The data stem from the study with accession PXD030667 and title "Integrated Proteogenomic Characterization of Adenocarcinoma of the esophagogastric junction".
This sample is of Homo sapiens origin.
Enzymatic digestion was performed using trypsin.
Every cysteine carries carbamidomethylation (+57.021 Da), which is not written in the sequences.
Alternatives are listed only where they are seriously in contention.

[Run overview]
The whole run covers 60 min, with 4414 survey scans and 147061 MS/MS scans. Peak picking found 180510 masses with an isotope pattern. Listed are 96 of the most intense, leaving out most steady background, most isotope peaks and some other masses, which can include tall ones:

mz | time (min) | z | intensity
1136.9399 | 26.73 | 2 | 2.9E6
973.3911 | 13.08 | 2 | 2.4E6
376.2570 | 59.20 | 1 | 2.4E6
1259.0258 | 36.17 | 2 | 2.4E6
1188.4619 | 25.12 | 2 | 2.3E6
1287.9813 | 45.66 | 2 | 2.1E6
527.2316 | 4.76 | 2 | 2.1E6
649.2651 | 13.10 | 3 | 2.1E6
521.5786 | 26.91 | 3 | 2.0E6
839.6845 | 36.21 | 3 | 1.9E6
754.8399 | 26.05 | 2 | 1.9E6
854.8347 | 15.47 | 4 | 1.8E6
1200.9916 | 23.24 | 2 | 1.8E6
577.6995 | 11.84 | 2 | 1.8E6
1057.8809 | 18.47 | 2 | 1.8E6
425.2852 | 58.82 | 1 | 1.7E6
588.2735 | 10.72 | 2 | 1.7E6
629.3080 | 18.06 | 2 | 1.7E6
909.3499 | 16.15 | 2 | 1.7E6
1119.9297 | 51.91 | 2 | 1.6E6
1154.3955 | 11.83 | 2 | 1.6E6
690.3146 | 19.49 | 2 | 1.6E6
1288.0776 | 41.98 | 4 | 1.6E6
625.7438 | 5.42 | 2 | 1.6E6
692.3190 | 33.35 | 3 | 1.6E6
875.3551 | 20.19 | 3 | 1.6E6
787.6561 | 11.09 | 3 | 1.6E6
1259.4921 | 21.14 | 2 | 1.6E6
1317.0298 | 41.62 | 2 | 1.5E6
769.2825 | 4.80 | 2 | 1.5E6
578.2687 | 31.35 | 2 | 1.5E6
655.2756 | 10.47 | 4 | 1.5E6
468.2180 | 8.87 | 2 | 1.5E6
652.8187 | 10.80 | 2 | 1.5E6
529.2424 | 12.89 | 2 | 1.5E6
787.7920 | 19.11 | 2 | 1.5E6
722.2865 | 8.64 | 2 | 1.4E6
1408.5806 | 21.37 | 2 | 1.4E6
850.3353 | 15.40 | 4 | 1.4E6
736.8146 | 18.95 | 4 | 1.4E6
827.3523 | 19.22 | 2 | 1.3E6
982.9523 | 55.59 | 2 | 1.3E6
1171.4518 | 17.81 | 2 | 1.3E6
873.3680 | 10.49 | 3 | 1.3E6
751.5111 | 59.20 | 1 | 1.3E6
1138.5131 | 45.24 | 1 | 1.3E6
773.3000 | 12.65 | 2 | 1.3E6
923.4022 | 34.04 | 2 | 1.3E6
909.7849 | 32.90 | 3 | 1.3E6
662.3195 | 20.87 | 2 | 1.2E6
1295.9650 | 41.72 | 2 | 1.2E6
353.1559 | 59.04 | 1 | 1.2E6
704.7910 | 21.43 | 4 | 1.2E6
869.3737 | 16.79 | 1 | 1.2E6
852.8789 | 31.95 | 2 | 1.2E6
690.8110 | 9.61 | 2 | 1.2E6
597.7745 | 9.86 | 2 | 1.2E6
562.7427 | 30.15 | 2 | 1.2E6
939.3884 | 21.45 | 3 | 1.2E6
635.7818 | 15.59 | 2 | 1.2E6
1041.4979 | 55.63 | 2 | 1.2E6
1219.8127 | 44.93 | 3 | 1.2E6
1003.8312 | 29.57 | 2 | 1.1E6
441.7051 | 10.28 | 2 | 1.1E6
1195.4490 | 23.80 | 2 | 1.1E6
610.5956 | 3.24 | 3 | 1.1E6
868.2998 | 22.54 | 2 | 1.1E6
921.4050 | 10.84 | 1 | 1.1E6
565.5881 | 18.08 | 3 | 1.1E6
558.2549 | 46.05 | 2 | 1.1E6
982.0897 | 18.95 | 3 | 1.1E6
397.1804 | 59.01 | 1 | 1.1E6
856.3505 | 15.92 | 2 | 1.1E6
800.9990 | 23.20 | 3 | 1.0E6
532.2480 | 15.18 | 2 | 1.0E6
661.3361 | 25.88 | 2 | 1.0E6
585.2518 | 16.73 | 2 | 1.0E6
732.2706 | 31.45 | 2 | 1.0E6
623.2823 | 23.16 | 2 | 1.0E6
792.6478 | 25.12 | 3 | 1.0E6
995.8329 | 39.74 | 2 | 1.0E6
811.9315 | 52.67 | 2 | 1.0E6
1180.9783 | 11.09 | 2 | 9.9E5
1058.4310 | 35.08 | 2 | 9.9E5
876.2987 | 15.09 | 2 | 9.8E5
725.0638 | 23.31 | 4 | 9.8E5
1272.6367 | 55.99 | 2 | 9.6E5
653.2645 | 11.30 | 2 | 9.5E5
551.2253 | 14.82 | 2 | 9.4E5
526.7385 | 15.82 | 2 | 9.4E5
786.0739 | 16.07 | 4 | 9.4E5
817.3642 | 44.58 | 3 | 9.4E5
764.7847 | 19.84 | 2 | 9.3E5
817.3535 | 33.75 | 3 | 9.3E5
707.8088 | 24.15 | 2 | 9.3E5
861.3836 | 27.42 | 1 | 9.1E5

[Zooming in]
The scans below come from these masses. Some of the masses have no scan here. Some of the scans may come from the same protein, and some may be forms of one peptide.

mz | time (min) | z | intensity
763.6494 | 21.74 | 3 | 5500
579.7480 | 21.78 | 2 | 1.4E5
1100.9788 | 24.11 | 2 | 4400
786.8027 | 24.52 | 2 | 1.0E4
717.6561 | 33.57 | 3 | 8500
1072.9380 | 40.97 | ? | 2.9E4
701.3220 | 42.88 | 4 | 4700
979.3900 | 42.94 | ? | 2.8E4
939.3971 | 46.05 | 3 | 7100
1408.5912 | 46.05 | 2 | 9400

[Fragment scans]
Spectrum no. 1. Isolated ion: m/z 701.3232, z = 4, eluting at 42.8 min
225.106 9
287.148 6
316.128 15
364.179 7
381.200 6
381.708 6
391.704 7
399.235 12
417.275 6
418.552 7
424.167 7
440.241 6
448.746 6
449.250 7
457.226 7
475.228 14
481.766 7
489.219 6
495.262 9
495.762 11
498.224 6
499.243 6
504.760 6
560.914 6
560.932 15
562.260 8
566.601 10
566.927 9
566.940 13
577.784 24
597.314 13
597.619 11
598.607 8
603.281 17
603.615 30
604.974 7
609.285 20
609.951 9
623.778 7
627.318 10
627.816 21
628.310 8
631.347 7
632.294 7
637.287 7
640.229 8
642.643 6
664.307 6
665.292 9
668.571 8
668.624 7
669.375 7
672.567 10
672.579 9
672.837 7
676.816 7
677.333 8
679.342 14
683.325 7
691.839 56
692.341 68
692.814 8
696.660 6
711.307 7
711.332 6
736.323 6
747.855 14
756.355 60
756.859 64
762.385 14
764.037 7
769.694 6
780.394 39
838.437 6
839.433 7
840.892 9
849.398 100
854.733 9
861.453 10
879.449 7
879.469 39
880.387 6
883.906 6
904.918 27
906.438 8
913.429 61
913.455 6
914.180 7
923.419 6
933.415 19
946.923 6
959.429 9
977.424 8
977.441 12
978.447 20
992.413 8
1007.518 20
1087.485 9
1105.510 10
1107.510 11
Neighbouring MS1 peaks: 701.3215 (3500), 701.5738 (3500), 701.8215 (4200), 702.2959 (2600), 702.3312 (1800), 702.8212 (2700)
Likeliest peptide: EIRPNS(ph)TVQWEEVCRPWVSGHR
Probability: 80%
Next best: EIRPNST(ph)VQWEEVCRPWVSGHR [10%]
The fragments leave the site open.
Source protein: Coagulation factor XIII A chain (F13A1, P00488)
Assigned peaks (best match): 849.398 = y13²⁺, 692.341 = y11²⁺ 13C, 756.859 = y12²⁺ 13C, 913.429 = y14²⁺, 756.355 = y12²⁺, 691.839 = y11²⁺, 780.394 = b7-H3PO4, 879.469 = b8-H3PO4, 904.918 = y14-NH3²⁺, 577.784 = y9²⁺, 609.285 = y14³⁺, 1007.518 = b9-H3PO4, 316.128 = internal WE, 679.342 = b6-H3PO4, 747.855 = y12-NH3²⁺, 566.940 = y13³⁺ 13C, 597.314 = b10-H3PO4²⁺, 399.235 = b3, 977.441 = b8, 566.601 = y13³⁺, 627.318 = y10²⁺, 1105.510 = b9, 959.429 = b8-H2O, 840.892 = y13-NH3²⁺, 1087.485 = b9-H2O, 418.552 = y10³⁺, 683.325 = y11-NH3²⁺, 637.287 = b10-H2O²⁺, 489.219 = b8²⁺, 838.437 = y7, 440.241 = b8-H3PO4²⁺

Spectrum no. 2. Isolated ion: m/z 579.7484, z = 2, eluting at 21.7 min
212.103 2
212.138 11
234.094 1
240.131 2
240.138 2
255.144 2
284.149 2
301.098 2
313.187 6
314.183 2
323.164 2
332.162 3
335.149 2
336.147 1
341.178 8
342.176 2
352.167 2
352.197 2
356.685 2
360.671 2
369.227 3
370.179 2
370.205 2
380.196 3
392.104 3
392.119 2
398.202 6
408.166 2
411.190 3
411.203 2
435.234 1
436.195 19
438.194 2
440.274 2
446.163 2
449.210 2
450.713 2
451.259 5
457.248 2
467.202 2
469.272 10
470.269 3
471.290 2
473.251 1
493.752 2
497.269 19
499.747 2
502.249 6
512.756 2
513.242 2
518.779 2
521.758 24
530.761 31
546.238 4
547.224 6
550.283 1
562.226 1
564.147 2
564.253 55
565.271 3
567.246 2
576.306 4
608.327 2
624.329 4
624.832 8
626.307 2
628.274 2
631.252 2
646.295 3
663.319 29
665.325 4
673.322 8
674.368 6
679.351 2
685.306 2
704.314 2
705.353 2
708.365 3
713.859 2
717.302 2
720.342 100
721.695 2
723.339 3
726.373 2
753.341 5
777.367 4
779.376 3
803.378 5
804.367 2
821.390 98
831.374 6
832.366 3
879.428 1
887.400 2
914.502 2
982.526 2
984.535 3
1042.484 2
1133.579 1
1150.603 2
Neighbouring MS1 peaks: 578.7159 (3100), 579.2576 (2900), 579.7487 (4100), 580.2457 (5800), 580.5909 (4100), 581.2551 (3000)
Likeliest peptide: GS(ph)LTGVQTCR
Probability: 99%
Source protein: Endosialin (CD248, Q9HCU0)
Assigned peaks: 720.342 = y6, 821.390 = y7, 564.253 = y4, 530.761 = prec-H3PO4²⁺, 663.319 = y5, 497.269 = b6-H3PO4, 436.195 = y3, 341.178 = b4-H3PO4, 502.249 = y9-H3PO4²⁺, 398.202 = b5-H3PO4, 547.224 = y4-NH3, 803.378 = y7-H2O, 546.238 = y4-H2O, 646.295 = y5-NH3, 332.162 = y5²⁺, 360.671 = y6²⁺, 804.367 = y7-NH3, 726.373 = b8-H3PO4, 411.203 = y7²⁺, 352.167 = y6-NH3²⁺, 240.131 = b3-H3PO4, 323.164 = y5-H2O²⁺, 335.149 = y2

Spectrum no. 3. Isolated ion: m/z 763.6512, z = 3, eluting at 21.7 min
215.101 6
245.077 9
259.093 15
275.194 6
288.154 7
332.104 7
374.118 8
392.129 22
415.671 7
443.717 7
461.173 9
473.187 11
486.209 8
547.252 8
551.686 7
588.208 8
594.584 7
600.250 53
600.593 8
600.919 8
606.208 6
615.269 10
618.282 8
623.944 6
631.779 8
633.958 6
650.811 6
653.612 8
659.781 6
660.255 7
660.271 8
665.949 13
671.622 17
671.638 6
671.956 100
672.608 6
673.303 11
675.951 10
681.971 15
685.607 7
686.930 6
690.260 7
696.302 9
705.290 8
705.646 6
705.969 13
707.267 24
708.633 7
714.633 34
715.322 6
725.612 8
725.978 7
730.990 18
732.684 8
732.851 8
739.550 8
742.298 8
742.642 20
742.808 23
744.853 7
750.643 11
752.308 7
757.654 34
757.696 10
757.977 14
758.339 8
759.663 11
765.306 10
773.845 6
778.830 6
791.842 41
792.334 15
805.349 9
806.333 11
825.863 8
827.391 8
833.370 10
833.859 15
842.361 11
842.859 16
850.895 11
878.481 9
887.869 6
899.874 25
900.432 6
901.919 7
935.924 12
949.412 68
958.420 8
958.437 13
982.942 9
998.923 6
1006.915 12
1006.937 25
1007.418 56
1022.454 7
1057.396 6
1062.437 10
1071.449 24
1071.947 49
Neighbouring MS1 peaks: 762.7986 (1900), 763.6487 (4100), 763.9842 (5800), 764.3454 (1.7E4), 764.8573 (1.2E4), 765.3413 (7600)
Likeliest peptide: THSKS(ph)PEHHSQFVTDVDEE
Probability: 45%
Next best: T(ph)HSKSPEHHSQFVTDVDEE [25%]; THS(ph)KSPEHHSQFVTDVDEE [10%]; THSKSPEHHS(ph)QFVTDVDEE [10%]
The fragments leave the site open.
Source protein: Teashirt homolog 2 (TSHZ2, Q9NRE2)
Assigned peaks (best match): 949.412 = b16²⁺, 1071.947 = b18²⁺ 13C, 791.842 = b13²⁺, 757.654 = prec-H2O³⁺, 899.874 = b15²⁺, 1006.937 = b17²⁺, 707.267 = y6, 1071.449 = b18²⁺, 392.129 = y3, 730.990 = prec-H3PO4³⁺, 842.859 = b14²⁺ 13C, 259.093 = y2-H2O, 833.859 = b14-NH3²⁺, 757.977 = prec-NH3³⁺, 473.187 = y4-H2O, 842.361 = b14²⁺, 806.333 = y7, 850.895 = b15-H3PO4²⁺, 833.370 = b14-H2O²⁺, 1062.437 = b18-H2O²⁺, 742.298 = b12²⁺, 374.118 = y3-H2O, 825.863 = y14-H2O²⁺, 588.208 = y5-H2O, 443.717 = b8-H3PO4²⁺, 1022.454 = b18-H3PO4²⁺, 660.255 = b11-NH3²⁺, 900.432 = b16-H3PO4²⁺

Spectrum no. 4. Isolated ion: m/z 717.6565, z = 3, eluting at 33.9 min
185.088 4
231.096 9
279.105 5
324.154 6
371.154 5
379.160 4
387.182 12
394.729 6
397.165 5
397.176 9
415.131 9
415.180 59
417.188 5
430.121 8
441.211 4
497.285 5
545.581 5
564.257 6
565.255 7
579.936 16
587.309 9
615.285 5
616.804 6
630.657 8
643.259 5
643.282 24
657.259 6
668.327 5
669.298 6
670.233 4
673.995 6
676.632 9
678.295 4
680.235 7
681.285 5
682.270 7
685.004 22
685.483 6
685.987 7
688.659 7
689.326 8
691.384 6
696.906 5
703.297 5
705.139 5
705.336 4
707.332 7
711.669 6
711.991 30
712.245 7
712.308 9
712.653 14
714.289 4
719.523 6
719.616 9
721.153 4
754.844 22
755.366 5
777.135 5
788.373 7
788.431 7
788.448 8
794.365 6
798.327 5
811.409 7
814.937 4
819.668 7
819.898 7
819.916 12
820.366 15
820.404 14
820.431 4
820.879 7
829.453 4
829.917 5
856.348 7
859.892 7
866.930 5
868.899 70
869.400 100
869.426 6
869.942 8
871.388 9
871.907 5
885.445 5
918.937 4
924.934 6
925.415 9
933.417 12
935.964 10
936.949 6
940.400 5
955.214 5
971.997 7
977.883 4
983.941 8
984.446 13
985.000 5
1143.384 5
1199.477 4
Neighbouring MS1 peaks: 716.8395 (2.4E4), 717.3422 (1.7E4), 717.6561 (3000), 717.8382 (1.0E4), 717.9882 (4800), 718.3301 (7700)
Likeliest peptide: SPTEPMPPRGS(ph)LTGVQTCR
Probability: 75%
Next best: SPTEPMPPRGSLT(ph)GVQTCR [15%]
The fragments leave the site open.
Source protein: Endosialin (CD248, Q9HCU0)
Assigned peaks (best match): 869.400 = y15²⁺ 13C, 868.899 = y15²⁺, 415.180 = b4, 711.991 = prec-NH3³⁺, 643.282 = b6, 754.844 = y13²⁺, 685.004 = prec-H3PO4³⁺, 820.366 = y14²⁺, 984.446 = y17²⁺ 13C, 819.916 = y15-H3PO4²⁺, 387.182 = a4, 933.417 = y16²⁺, 397.176 = b4-H2O, 983.941 = y17²⁺, 859.892 = y15-H2O²⁺, 794.365 = b15²⁺, 564.257 = y4, 711.669 = prec-H2O³⁺, 616.804 = b12-H3PO4²⁺, 185.088 = b2, 1199.477 = b11-H2O

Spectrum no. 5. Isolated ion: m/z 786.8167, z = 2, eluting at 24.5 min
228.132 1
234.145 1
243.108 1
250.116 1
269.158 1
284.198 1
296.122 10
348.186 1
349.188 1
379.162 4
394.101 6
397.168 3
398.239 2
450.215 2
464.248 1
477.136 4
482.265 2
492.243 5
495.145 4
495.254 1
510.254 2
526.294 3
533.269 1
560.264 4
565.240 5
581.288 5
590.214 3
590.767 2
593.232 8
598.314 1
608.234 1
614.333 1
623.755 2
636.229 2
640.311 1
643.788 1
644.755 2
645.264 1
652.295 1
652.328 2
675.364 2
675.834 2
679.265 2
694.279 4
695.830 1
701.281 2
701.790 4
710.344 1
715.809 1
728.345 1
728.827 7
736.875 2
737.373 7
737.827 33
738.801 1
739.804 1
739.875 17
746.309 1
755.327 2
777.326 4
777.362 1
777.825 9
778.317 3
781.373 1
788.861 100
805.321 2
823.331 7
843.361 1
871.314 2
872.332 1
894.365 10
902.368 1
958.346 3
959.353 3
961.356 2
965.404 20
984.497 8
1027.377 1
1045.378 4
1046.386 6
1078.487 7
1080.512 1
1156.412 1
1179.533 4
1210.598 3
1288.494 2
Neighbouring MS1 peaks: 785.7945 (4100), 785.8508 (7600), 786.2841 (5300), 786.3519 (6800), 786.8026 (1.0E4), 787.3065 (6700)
Likeliest peptide: S(ph)PETIAAEEDTDSK
Probability: 99%
Source protein: Teashirt homolog 2 (TSHZ2, Q9NRE2)
Assigned peaks: 737.827 = prec-H3PO4²⁺, 965.404 = y9, 894.365 = y8, 296.122 = b3-H3PO4, 777.825 = prec-H2O²⁺, 823.331 = y7, 1078.487 = y10, 394.101 = b3, 581.288 = b6-H3PO4, 565.240 = y5, 694.279 = y6, 477.136 = b4-H2O, 495.145 = b4, 1179.533 = y11, 778.317 = prec-NH3²⁺, 397.168 = b4-H3PO4, 590.214 = b5-H2O, 679.265 = b6, 652.328 = b7-H3PO4, 450.215 = y4, 510.254 = b5-H3PO4, 805.321 = y7-H2O, 781.373 = b8-H3PO4, 608.234 = b5, 234.145 = y2

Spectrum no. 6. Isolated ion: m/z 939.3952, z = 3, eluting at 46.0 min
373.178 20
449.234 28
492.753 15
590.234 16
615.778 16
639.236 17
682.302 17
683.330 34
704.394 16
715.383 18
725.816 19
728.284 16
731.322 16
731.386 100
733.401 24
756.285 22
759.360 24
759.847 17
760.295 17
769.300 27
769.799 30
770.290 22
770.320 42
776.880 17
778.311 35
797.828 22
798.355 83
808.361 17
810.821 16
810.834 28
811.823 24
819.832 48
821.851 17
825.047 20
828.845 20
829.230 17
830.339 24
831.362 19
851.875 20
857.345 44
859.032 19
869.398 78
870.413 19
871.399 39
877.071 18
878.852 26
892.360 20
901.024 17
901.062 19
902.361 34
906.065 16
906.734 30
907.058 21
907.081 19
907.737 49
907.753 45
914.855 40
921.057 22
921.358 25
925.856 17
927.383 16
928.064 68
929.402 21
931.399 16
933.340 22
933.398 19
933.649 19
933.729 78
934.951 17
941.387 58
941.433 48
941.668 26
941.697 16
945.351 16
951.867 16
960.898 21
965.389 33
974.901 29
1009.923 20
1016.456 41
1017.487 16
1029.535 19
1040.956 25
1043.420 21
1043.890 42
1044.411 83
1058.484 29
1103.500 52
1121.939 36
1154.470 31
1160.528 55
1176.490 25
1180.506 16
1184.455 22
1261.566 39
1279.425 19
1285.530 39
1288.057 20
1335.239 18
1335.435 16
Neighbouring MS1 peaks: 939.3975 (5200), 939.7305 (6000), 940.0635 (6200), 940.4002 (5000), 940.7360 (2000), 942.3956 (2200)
Likeliest peptide: VFDVNRPCS(ph)PDSTTGSFADSFSSQK
Probability: 95%
Source protein: Teashirt homolog 2 (TSHZ2, Q9NRE2)
Assigned peaks: 731.386 = b6, 798.355 = y7, 869.398 = y8, 933.729 = prec-NH3³⁺, 1160.528 = y11, 1103.500 = y10, 819.832 = b14-H2O²⁺, 857.345 = b15²⁺, 1016.456 = y9, 914.855 = y17²⁺, 1261.566 = y12, 1285.530 = y23²⁺, 778.311 = b13²⁺, 683.330 = y6, 965.389 = b17-H2O²⁺, 769.799 = b13-NH3²⁺, 906.734 = prec-H3PO4³⁺, 449.234 = y4, 769.300 = b13-H2O²⁺, 1043.420 = y19²⁺, 828.845 = b14²⁺, 1009.923 = b18²⁺, 851.875 = b16-H3PO4²⁺, 892.360 = b16-NH3²⁺, 831.362 = y16²⁺, 933.398 = prec-H2O³⁺, 808.361 = b15-H3PO4²⁺

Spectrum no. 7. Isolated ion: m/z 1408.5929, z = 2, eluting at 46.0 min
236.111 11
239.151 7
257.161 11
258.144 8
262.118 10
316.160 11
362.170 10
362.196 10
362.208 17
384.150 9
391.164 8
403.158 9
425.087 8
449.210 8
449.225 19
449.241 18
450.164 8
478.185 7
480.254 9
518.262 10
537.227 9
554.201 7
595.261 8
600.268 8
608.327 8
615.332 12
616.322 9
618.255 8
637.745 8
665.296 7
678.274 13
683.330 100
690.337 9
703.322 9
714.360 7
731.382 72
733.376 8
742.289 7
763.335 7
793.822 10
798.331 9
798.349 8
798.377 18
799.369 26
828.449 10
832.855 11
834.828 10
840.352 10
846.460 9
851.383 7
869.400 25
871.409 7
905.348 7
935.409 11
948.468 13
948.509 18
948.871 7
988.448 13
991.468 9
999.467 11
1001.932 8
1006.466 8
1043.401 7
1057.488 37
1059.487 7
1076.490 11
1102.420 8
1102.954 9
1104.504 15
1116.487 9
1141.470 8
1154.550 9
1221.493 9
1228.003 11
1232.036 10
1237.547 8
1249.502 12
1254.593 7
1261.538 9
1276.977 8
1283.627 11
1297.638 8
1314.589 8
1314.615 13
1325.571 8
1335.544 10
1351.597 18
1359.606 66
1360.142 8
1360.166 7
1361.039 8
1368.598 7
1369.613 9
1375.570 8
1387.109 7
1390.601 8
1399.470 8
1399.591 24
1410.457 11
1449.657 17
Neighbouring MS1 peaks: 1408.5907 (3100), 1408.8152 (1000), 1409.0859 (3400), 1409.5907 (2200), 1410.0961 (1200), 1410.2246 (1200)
The same neutral mass as scan 6, at another charge and at about the same time. Recurring here: scan 6's b6, y4, y6, y7, y8 and y19²⁺.
Likeliest peptide: VFDVNRPCS(ph)PDSTTGSFADSFSSQK
Probability: 98%
Source protein: Teashirt homolog 2 (TSHZ2, Q9NRE2)
Assigned peaks: 683.330 = y6, 731.382 = b6, 1359.606 = prec-H3PO4²⁺, 1057.488 = b9-H3PO4, 869.400 = y8, 1399.591 = prec-H2O²⁺, 449.241 = y4, 1449.657 = y14, 362.208 = y3, 988.448 = b8, 257.161 = y2-H2O, 1228.003 = b22²⁺, 362.170 = b3, 828.449 = b7, 1335.544 = b24²⁺, 1154.550 = b10-H3PO4, 425.087 = internal PCS(ph), 258.144 = y2-NH3, 1102.420 = b20-NH3²⁺, 798.349 = y7, 851.383 = y8-H2O, 1043.401 = y19²⁺, 714.360 = b6-NH3

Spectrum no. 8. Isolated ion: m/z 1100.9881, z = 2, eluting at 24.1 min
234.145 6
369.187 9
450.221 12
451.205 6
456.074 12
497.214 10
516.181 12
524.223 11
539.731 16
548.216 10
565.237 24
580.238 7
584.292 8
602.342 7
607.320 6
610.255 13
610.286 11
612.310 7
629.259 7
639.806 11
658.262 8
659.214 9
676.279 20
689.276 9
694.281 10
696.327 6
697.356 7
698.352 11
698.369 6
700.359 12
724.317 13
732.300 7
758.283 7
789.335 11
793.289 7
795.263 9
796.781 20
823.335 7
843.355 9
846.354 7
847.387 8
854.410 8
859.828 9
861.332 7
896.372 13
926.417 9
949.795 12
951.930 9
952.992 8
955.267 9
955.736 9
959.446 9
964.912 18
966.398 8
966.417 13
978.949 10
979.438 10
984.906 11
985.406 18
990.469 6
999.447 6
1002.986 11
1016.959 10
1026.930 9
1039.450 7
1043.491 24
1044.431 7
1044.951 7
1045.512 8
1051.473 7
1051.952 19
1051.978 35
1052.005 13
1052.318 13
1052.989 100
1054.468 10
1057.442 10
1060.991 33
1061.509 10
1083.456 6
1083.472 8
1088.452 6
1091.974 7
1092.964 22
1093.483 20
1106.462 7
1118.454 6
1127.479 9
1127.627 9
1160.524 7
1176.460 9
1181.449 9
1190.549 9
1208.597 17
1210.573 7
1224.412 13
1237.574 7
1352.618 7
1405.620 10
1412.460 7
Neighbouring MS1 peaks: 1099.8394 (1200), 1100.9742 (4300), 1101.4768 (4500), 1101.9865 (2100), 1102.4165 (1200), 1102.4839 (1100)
Compared with scan 5, the neutral mass is about 628.34 Da heavier. Shared peaks include scan 5's y2, y4, y5, y6 and y7.
Likeliest peptide: VSSAQRS(ph)PETIAAEEDTDSK
Probability: 70%
Next best: VS(ph)SAQRSPETIAAEEDTDSK [10%]; VSS(ph)AQRSPETIAAEEDTDSK [5%]
The fragments leave the site open.
Source protein: Teashirt homolog 2 (TSHZ2, Q9NRE2)
Assigned peaks (best match): 565.237 = y5, 676.279 = y6-H2O, 1052.005 = prec-H3PO4²⁺, 450.221 = y4, 698.352 = b7-H3PO4, 978.949 = b19-H3PO4²⁺, 548.216 = y5-NH3, 1405.620 = y13, 694.281 = y6, 1106.462 = b10-NH3, 823.335 = y7, 1091.974 = prec-H2O²⁺, 612.310 = b6-NH3, 234.145 = y2

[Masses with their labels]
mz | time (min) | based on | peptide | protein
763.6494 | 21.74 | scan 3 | THSKS(ph)PEHHSQFVTDVDEE (site uncertain) | TSHZ2
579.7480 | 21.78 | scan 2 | GS(ph)LTGVQTCR | CD248
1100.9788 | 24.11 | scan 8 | VSSAQRS(ph)PETIAAEEDTDSK (site uncertain) | TSHZ2
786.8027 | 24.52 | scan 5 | S(ph)PETIAAEEDTDSK | TSHZ2
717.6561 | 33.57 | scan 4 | SPTEPMPPRGS(ph)LTGVQTCR (site uncertain) | CD248
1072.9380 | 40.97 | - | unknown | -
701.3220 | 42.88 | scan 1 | EIRPNS(ph)TVQWEEVCRPWVSGHR (site uncertain) | F13A1
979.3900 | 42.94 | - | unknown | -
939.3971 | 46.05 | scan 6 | VFDVNRPCS(ph)PDSTTGSFADSFSSQK | TSHZ2
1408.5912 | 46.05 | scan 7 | VFDVNRPCS(ph)PDSTTGSFADSFSSQK | TSHZ2

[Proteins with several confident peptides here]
- Scans 2 and 4: 2 peptides of Endosialin (CD248, Q9HCU0). These scans cover residues 736-754 of its 757 residues.
- Scans 3, 5, 6, 7 and 8: 4 peptides of Teashirt homolog 2 (TSHZ2, Q9NRE2). These scans cover residues 324-348, 974-993 and 1016-1034 of its 1034 residues.